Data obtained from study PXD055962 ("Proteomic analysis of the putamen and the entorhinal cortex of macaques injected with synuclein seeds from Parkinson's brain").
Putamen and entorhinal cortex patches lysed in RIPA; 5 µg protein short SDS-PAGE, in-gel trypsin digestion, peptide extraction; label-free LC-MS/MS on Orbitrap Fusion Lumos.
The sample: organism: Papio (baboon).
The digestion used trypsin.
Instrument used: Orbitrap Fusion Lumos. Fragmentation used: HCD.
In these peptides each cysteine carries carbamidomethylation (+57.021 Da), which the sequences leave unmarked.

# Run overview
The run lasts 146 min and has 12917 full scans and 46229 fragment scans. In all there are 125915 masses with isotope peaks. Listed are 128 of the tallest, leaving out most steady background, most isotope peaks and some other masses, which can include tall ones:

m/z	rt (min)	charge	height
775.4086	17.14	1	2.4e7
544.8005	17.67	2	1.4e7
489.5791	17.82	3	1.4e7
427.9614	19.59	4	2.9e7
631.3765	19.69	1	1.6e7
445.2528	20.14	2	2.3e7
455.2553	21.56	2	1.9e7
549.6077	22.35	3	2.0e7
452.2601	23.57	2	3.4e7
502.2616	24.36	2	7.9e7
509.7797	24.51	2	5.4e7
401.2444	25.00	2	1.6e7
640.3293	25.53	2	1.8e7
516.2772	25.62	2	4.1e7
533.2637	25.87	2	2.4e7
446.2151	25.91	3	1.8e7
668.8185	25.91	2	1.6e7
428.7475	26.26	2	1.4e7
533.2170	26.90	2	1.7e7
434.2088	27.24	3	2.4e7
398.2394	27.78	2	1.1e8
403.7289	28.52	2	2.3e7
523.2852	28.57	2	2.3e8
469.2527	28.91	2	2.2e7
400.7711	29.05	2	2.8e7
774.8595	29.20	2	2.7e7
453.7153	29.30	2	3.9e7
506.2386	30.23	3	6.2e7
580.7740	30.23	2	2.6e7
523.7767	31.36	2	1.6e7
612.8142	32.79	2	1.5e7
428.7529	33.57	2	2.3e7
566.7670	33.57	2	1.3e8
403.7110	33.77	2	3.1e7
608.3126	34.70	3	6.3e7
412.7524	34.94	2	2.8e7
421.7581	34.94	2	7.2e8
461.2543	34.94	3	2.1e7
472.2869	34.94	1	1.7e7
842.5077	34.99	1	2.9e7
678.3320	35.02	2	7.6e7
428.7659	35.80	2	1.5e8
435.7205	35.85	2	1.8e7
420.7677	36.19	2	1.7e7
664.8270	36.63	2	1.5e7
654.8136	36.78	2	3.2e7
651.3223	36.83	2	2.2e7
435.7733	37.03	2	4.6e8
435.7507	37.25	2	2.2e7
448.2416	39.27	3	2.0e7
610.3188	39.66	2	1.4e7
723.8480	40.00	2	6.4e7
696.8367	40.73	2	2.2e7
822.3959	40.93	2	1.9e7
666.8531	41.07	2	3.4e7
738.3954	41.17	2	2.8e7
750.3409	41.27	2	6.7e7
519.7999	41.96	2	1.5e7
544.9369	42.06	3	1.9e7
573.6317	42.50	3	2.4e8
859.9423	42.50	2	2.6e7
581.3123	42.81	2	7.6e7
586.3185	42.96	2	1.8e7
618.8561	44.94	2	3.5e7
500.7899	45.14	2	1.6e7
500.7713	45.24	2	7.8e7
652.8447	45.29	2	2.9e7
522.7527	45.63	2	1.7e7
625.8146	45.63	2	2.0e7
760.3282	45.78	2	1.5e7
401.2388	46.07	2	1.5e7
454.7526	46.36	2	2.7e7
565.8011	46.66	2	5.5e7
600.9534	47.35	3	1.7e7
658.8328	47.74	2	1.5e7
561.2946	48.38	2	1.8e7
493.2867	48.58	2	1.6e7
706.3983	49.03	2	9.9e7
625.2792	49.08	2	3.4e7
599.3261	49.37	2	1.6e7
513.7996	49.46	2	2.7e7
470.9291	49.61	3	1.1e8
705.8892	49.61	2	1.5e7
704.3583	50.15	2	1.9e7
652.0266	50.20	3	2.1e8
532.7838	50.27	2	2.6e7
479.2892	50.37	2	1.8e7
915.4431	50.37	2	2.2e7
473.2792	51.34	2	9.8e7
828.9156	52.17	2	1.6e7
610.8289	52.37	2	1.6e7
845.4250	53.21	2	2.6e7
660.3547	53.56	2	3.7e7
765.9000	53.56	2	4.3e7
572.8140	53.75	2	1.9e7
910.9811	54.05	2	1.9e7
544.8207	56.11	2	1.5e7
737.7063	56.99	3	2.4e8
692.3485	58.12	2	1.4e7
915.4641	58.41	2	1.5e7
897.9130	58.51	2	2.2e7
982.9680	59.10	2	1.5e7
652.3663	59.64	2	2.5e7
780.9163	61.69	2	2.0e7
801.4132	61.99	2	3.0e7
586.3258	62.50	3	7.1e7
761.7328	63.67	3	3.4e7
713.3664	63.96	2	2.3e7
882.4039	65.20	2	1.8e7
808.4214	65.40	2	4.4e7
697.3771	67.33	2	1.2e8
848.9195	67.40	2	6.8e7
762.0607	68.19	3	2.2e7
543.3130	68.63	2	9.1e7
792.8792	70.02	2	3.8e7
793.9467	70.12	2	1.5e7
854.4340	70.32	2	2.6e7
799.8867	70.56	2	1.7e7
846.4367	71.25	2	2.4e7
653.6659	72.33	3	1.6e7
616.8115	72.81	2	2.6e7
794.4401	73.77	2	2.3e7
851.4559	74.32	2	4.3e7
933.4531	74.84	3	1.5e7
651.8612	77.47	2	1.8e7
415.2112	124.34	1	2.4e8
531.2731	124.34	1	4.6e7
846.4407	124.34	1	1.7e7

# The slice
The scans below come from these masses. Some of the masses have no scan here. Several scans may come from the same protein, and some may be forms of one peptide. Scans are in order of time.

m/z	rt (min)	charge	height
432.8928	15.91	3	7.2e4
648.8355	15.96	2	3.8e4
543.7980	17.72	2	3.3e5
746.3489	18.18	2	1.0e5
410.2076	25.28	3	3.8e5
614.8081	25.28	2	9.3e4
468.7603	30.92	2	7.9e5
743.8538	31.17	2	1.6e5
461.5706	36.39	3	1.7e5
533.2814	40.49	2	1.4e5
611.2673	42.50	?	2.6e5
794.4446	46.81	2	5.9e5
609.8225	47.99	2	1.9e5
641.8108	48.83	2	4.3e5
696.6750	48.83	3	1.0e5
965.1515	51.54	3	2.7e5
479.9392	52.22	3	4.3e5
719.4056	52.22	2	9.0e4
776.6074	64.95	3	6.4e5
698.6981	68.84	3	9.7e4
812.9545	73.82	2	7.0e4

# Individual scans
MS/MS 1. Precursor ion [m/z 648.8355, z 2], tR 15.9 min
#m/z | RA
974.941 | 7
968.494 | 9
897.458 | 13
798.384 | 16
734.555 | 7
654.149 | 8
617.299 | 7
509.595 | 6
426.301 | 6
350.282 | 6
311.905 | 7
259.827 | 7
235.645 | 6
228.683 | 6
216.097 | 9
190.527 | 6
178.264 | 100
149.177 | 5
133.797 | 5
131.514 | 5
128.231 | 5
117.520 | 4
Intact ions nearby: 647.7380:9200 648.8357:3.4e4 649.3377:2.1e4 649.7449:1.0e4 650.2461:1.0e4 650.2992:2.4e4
Interpreted peaks:
y6: 798.38
y7 +V: 897.46
y8 +A: 968.49
b2 +TN: 216.10
What it could be:
#1 TNLAVHEDKNR - good
Protein: Kinesin-like protein (KIF5C, A0A2I3MTQ7, Papio anubis)

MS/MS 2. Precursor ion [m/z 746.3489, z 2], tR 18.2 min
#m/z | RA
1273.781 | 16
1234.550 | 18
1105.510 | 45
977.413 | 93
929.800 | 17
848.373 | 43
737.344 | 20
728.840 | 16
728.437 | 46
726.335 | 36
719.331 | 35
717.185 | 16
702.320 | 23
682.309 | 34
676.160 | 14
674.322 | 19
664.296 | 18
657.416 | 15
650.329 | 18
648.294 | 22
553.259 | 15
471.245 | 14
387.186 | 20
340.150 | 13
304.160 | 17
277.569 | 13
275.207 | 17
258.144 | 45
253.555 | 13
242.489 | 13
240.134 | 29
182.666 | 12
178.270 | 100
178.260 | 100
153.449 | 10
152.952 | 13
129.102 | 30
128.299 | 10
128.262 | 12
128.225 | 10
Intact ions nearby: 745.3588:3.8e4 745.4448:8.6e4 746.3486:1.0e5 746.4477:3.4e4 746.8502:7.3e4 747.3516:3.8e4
Interpreted peaks:
y2 +ER: 304.16
y5 +SQE: 648.29
y6 +A: 719.33
y7 +E: 848.37
y8 +E: 977.41
y9 +K: 1105.51
y9++: 553.26
y10 +E: 1234.55
y11++ +L: 674.32
b3 +SGL: 258.14
b4 +E: 387.19
b3-H2O: 240.13
precursor-H2O++: 737.34
What it could be:
#1 SGLEKEEASQEER - firm
Protein: Protein bassoon (A0A096NDF4, Papio anubis)

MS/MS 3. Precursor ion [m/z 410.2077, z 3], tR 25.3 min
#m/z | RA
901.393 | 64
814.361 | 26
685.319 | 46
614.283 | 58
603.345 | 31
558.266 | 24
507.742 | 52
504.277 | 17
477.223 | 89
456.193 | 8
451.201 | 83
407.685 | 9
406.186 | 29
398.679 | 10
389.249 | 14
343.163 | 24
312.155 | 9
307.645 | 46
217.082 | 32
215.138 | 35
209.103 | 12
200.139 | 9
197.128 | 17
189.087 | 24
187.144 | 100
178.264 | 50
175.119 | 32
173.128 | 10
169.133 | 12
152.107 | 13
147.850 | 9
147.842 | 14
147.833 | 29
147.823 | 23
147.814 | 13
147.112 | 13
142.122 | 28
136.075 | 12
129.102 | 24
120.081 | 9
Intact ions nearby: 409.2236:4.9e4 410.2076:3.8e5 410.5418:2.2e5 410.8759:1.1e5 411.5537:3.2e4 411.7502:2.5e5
Interpreted peaks:
y1 +R: 175.12
y3 +AC: 406.19
y4 +A: 477.22
y5 +H: 614.28
y5++: 307.65
y6 +A: 685.32
y6++: 343.16
y7 +E: 814.36
y7++: 407.69
y8 +S: 901.39
y8++: 451.20
y9++ +L: 507.74
y10++ +T: 558.27
b2 +LT: 215.14
y7-H2O++: 398.68
b2-H2O: 197.13
a2: 187.14
internal-SE-CO: 189.09
internal-AH: 209.10
internal-SE: 217.08
What it could be:
#1 LTLSEAHAACR - firm
Protein: Hyaluronan and proteoglycan link protein 2 (HAPLN2, A0A096MRW4, Papio anubis)

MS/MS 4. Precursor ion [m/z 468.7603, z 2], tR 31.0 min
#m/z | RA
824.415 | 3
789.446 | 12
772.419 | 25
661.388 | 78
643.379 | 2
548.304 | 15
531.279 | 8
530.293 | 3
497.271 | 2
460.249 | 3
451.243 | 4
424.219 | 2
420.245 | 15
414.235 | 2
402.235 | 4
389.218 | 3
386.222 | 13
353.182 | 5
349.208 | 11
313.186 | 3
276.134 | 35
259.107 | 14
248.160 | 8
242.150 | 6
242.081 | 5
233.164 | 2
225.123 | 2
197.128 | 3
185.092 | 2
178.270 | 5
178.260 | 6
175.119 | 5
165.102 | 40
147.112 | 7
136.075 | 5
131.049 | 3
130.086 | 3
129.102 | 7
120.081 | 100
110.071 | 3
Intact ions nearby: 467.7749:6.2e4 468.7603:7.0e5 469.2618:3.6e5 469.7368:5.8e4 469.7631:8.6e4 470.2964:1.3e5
Interpreted peaks:
y1 +K: 147.11
y2 +T: 248.16
y3 +T: 349.21
y4 +A: 420.25
y5 +Q: 548.30
y6 +L: 661.39
y7 +Q: 789.45
b2 +FQ: 276.13
b3 +L: 389.22
y1-H2O: 129.10
y1-NH3: 130.09
y4-H2O: 402.24
y5-H2O: 530.29
y5-NH3: 531.28
y6-H2O: 643.38
y7-NH3: 772.42
y7-H2O++: 386.22
b2-NH3: 259.11
precursor-NH3++: 460.25
internal-QL: 242.15
internal-LQA: 313.19
internal-LQAT: 414.24
immonium F: 120.08
What it could be:
#1 FQLQATTK - firm
Protein: Neural cell adhesion molecule L1 (L1CAM, A9CB47, Papio anubis)

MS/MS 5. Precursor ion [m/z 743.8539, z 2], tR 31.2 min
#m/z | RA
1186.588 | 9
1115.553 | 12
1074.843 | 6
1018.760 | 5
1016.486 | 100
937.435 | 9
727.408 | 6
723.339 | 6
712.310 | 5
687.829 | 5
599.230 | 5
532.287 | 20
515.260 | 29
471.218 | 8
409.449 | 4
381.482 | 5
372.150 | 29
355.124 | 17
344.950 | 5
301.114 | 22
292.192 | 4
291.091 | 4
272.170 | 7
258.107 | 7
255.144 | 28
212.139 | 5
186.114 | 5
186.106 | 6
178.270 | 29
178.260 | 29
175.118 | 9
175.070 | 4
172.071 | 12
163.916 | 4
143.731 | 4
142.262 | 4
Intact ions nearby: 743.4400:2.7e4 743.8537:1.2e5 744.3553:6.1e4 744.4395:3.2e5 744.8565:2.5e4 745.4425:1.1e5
Interpreted peaks:
y9: 1016.49
y10 +V: 1115.55
y11 +A: 1186.59
b2 +NG: 172.07
b3 +E: 301.11
b4 +A: 372.15
b5 +V: 471.22
b4-NH3: 355.12
internal-EQ: 258.11
internal-PEDEQ: 599.23
internal-PEDEQI: 712.31
What it could be:
#1 NGEAVPEDEQISAK - good
Protein: Kinesin-like protein (KIF5C, A0A2I3MTQ7, Papio anubis)

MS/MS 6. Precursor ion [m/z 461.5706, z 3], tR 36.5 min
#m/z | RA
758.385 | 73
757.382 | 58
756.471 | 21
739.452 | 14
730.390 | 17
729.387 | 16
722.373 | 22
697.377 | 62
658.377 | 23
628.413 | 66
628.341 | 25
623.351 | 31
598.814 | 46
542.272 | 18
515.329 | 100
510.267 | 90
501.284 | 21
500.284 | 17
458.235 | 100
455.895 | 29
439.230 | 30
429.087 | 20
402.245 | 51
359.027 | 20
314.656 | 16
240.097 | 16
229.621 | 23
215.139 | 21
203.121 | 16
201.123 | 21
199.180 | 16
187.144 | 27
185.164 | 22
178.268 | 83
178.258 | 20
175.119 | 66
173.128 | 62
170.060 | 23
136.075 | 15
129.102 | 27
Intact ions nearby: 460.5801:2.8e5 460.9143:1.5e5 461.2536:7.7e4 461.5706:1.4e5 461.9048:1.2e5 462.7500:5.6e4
Interpreted peaks:
y1 +R: 175.12
y4 +PAD: 458.24
y4++: 229.62
y10++: 542.27
y11++ +L: 598.81
b6: 697.38
precursor-NH3+++: 455.90
What it could be:
#1 WLRPSGPMPADR - good
Protein: Neural cell adhesion molecule L1 (L1CAM, A9CB47, Papio anubis)
Another precursor seems to contribute: TRLEQEIATYR, 3+, precursor 460.58. Ions: y3 439.23, b4 500.28, y4 510.27, y5 623.35, b5 628.34, b6 757.38

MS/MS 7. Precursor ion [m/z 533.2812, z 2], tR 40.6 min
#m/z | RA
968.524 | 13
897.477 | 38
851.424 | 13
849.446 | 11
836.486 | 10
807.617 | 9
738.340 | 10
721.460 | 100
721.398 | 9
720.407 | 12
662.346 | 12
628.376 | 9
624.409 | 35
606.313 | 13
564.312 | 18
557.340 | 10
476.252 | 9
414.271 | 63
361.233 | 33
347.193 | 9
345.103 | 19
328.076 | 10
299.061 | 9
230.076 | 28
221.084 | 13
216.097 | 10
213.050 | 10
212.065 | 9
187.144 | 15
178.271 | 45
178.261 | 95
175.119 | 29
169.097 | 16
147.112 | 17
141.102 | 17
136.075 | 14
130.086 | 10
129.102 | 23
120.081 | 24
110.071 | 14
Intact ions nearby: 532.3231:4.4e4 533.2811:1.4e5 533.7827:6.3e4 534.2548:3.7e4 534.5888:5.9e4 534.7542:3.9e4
Interpreted peaks:
y1 +K: 147.11
y4 +PVA: 414.27
y6 +PI: 624.41
y7 +P: 721.46
y7++: 361.23
y8 +D: 836.49
b2 +DN: 230.08
b3 +D: 345.10
y1-H2O: 129.10
y1-NH3: 130.09
b2-H2O: 212.07
b2-NH3: 213.05
b3-NH3: 328.08
What it could be:
#1 DNDPPIPVAK - firm
Protein: Protein disulfide-isomerase A4 (PDIA4, A0A2I3M9U8, Papio anubis)

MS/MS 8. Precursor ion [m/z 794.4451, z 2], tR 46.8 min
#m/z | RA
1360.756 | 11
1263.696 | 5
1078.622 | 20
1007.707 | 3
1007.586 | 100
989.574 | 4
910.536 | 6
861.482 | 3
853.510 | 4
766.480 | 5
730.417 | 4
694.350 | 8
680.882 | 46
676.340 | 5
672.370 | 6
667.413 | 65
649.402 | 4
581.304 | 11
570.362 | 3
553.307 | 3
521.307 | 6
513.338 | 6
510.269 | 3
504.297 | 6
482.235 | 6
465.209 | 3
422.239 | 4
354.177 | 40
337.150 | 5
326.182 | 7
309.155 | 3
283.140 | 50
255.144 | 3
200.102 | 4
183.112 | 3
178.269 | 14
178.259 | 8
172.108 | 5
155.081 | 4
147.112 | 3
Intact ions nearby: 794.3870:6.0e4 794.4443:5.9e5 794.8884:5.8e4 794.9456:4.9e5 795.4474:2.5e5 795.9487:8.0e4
Interpreted peaks:
y1 +K: 147.11
y5: 513.34
y6 +G: 570.36
y7 +P: 667.41
y8 +V: 766.48
y9 +S: 853.51
y10 +G: 910.54
y11 +P: 1007.59
y11++: 504.30
y12 +A: 1078.62
y14 +GQ: 1263.70
y15 +P: 1360.76
y15++: 680.88
y16++ +V: 730.42
b6: 510.27
b7 +A: 581.30
y11-H2O: 989.57
y15-NH3++: 672.37
a7: 553.31
internal-PG: 155.08
internal-QA-CO: 172.11
internal-QA: 200.10
internal-PGQ: 283.14
internal-PGPG: 309.16
internal-PGQA: 354.18
internal-PGPGL: 422.24
internal-PGPGLV: 521.31
What it could be:
#1 GAVPGQAPGSVPGPGLVK - firm
Protein: Dynactin subunit 1 (DCTN1, A0A8I5NN68, Papio anubis)

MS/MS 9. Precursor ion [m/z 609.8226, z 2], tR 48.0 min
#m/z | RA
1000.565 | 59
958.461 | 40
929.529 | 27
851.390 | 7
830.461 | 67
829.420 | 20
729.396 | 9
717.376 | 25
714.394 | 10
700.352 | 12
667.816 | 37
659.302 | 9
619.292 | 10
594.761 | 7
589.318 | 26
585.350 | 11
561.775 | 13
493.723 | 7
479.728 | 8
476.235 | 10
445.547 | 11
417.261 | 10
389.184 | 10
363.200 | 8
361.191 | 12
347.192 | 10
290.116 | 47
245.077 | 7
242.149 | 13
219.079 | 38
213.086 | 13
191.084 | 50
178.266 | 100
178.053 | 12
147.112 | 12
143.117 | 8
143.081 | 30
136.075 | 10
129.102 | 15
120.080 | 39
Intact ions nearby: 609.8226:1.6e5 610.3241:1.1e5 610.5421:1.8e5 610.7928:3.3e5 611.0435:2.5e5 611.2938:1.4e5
Interpreted peaks:
y1 +K: 147.11
y3 +AE: 347.19
y4 +E: 476.24
y5 +I: 589.32
y6 +Q: 717.38
y7 +L: 830.46
y8 +V: 929.53
y9 +A: 1000.57
b2 +SM: 219.08
b3 +A: 290.12
b4 +V: 389.18
y1-H2O: 129.10
y6-NH3: 700.35
a2: 191.08
a4: 361.19
internal-LQ: 242.15
What it could be:
#1 SMAVLQIEAEK - firm
Protein: NADH dehydrogenase [ubiquinone] 1 beta subcomplex subunit 5, mitochondrial (NDUFB5, A0A096N104, Papio anubis)

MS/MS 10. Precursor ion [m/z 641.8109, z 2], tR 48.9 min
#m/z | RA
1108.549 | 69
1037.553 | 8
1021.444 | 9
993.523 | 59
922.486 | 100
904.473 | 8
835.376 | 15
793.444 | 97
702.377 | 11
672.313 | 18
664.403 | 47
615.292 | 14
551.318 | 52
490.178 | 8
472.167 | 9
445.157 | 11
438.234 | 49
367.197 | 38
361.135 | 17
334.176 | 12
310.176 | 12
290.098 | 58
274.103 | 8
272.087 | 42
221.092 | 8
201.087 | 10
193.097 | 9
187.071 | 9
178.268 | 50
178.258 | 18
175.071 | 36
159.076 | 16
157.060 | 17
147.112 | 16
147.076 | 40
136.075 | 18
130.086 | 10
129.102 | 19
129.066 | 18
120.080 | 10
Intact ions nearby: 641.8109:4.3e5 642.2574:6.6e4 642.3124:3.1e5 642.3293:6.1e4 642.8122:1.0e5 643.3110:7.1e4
Interpreted peaks:
y1 +K: 147.11
y2 +Y: 310.18
y3 +G: 367.20
y4 +A: 438.23
y5 +L: 551.32
y6 +I: 664.40
y7 +E: 793.44
y8 +E: 922.49
y9 +A: 993.52
y10 +D: 1108.55
b2 +SS: 175.07
b3 +D: 290.10
b4 +A: 361.14
b5 +E: 490.18
y1-H2O: 129.10
y1-NH3: 130.09
y8-H2O: 904.47
b2-H2O: 157.06
b3-H2O: 272.09
b5-H2O: 472.17
a2: 147.08
internal-AG: 129.07
internal-DA-CO: 159.08
internal-DA: 187.07
internal-GY-CO: 193.10
internal-AE: 201.09
internal-GY: 221.09
internal-SDA: 274.10
internal-DAEE: 445.16
immonium Y: 136.08
What it could be:
#1 SSDAEEILAGYK - firm
Protein: Asparagine--tRNA ligase, cytoplasmic (NARS1, A0A2I3LUD7, Papio anubis)

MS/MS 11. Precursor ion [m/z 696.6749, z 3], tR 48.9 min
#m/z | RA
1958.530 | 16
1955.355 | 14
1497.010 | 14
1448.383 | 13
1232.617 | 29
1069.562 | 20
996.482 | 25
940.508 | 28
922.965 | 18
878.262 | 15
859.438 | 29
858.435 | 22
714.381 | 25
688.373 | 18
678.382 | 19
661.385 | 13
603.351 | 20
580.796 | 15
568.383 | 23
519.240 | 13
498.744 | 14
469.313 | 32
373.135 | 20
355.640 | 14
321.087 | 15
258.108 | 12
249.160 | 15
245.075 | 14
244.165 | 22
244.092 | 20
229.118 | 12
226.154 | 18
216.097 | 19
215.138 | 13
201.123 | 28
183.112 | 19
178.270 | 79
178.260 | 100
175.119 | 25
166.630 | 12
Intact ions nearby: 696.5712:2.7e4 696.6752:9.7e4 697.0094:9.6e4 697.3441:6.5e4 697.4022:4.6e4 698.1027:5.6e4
Interpreted peaks:
y2 +PK: 244.17
y4 +PK: 469.31
y5 +V: 568.38
y8 +DQE: 940.51
y9 +E: 1069.56
y10 +Y: 1232.62
y14++: 858.44
y15++ +E: 922.97
b2 +NE: 244.09
b3 +E: 373.14
y2-H2O: 226.15
a2: 216.10
What it could be:
#1 NEELEQLYEDQEVPKPK - firm
Protein: Pyridoxine-5'-phosphate oxidase (PNPO, A0A096P410, Papio anubis)

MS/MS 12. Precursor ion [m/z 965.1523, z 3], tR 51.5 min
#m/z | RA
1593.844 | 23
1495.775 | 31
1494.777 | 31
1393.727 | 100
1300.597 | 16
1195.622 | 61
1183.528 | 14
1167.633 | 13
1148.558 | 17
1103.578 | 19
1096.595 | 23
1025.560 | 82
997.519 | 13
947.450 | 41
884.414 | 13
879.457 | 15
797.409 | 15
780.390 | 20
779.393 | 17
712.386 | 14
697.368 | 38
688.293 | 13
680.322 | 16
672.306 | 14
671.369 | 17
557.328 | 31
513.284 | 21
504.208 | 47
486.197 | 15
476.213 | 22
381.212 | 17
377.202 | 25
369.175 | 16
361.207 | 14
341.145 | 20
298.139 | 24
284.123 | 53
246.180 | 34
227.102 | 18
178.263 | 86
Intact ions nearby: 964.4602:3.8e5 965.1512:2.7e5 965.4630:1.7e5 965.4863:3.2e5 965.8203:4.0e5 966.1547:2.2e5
Interpreted peaks:
y2 +VK: 246.18
y3 +D: 361.21
y5 +PV: 557.33
y6 +N: 671.37
y9 +PEK: 1025.56
y9++: 513.28
y10 +A: 1096.60
y11 +A: 1167.63
y13 +PE: 1393.73
y13++: 697.37
y14 +T: 1494.78
y15 +V: 1593.84
y21++: 1103.58
y23++ +PS: 1195.62
b5: 504.21
b7 +PS: 688.29
b9 +PV: 884.41
b13: 1300.60
b5-H2O: 486.20
b12-H2O: 1183.53
a5: 476.21
internal-EP: 227.10
internal-PGE: 284.12
internal-PEA: 298.14
internal-GPGE: 341.15
internal-PEAA: 369.18
internal-PSPV: 381.21
y14 13C: 1495.78
What it could be:
#1 YGPGEPSPVSETVVTPEAAPEKNPVDVK - good
Protein: Neural cell adhesion molecule L1 (L1CAM, A9CB47, Papio anubis)

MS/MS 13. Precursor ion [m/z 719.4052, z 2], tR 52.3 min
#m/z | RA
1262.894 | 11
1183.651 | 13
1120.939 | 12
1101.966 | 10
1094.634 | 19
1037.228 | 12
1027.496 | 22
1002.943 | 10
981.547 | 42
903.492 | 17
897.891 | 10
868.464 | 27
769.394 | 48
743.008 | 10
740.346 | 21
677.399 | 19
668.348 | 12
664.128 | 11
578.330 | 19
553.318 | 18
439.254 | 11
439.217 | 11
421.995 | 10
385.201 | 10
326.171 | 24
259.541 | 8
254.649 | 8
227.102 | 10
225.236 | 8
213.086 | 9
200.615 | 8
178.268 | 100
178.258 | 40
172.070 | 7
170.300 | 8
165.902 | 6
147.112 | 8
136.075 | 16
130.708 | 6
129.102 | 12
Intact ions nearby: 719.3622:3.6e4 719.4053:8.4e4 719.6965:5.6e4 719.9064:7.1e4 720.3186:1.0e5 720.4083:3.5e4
Interpreted peaks:
y5: 553.32
y6 +N(deam): 668.35
y7 +T: 769.39
y7++: 385.20
y8 +V: 868.46
y9 +L: 981.55
y10 +I: 1094.63
b2-H2O: 213.09
b3-H2O: 326.17
b4-H2O: 439.25
What it could be:
#1 ETLILVTN(deam)GLHAR - firm
Protein: Hyaluronan and proteoglycan link protein 2 (HAPLN2, A0A096MRW4, Papio anubis)

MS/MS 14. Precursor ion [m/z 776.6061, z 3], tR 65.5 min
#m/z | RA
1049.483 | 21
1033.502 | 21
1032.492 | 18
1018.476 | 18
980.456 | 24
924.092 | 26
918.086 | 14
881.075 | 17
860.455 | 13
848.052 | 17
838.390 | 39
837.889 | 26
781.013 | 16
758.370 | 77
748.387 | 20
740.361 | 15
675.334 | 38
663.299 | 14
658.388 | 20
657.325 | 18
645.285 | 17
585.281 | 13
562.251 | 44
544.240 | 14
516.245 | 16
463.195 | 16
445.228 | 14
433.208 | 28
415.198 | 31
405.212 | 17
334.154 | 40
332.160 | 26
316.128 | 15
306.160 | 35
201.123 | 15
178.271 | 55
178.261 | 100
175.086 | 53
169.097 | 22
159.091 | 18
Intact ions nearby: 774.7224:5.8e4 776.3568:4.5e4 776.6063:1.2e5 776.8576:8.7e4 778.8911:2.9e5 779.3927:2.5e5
Interpreted peaks: no ion series assigned
What it could be: no confident match

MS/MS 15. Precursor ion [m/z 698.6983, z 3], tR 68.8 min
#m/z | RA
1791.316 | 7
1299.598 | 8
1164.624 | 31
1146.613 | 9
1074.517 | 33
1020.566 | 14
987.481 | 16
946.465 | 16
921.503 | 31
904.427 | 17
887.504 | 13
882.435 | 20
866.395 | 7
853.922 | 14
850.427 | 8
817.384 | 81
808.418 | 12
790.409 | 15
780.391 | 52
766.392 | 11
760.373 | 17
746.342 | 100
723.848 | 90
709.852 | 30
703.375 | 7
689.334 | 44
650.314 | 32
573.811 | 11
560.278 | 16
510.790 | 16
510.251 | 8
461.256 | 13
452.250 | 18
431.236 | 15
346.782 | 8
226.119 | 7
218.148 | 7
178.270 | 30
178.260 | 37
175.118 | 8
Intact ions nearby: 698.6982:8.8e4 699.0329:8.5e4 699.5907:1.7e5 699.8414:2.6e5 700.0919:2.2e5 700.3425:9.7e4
Interpreted peaks:
y1 +R: 175.12
y3 +QQ: 431.24
y4 +E: 560.28
y6 +GE: 746.34
y7 +A: 817.38
y9 +GI: 987.48
y10 +S: 1074.52
b9: 808.42
b10 +L: 921.50
b11 +V: 1020.57
b13 +SG: 1164.62
b9-H2O: 790.41
b13-H2O: 1146.61
internal-PPSGI: 452.25
What it could be:
#1 SPPPSGIATLVSGIAGEEQQR - firm
Protein: Dynactin subunit 1 (DCTN1, A0A8I5NN68, Papio anubis)

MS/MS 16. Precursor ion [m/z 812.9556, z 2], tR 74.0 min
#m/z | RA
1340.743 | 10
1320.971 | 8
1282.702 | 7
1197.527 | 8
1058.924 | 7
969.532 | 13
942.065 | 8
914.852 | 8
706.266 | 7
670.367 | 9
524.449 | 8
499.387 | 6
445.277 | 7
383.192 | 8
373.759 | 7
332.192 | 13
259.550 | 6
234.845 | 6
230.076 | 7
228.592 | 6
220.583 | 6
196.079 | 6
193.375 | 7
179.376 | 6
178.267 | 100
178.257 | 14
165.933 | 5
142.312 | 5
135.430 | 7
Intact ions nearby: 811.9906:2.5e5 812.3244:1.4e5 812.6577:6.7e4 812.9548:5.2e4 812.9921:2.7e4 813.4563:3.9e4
Interpreted peaks:
y3 +ANK: 332.19
y4 +I: 445.28
y11: 1282.70
y12++ +G: 670.37
What it could be:
#1 VSVGPLDQVWVIANK - good
Protein: Tectonin beta-propeller repeat-containing protein 1 (TECPR1, A0A8I5R0X0, Papio anubis)

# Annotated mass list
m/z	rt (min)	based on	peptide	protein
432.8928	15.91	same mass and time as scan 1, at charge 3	TNLAVHEDKNR	KIF5C
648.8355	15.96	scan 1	TNLAVHEDKNR	KIF5C
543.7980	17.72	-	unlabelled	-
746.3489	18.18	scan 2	SGLEKEEASQEER	Protein bassoon (A0A096NDF4)
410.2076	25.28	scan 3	LTLSEAHAACR	HAPLN2
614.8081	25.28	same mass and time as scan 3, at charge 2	LTLSEAHAACR	HAPLN2
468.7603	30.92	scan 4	FQLQATTK	L1CAM
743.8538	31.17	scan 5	NGEAVPEDEQISAK	KIF5C
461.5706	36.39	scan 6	WLRPSGPMPADR	L1CAM
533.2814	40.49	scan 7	DNDPPIPVAK	PDIA4
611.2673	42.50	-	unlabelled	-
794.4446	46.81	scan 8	GAVPGQAPGSVPGPGLVK	DCTN1
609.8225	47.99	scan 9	SMAVLQIEAEK	NDUFB5
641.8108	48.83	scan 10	SSDAEEILAGYK	NARS1
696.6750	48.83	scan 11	NEELEQLYEDQEVPKPK	PNPO
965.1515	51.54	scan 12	YGPGEPSPVSETVVTPEAAPEKNPVDVK	L1CAM
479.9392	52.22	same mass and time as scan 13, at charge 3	ETLILVTN(deam)GLHAR	HAPLN2
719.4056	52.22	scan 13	ETLILVTN(deam)GLHAR	HAPLN2
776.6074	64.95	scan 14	unlabelled	-
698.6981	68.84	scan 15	SPPPSGIATLVSGIAGEEQQR	DCTN1
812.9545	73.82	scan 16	VSVGPLDQVWVIANK	TECPR1

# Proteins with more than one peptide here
- Scans 1 and 5: 2 peptides of Kinesin-like protein (KIF5C, A0A2I3MTQ7, Papio anubis). These scans cover residues 152-162 and 372-385 of its 957 residues.
- Scans 3 and 13: 2 peptides of Hyaluronan and proteoglycan link protein 2 (HAPLN2, A0A096MRW4, Papio anubis). These scans cover residues 80-92 and 256-266 of its 340 residues.
- Scans 4, 6 and 12: 3 peptides of Neural cell adhesion molecule L1 (L1CAM, A9CB47, Papio anubis). These scans cover residues 343-354, 762-789 and 1058-1065 of its 1324 residues.
- Scans 8 and 15: 2 peptides of Dynactin subunit 1 (DCTN1, A0A8I5NN68, Papio anubis). These scans cover residues 1205-1243 of its 1433 residues.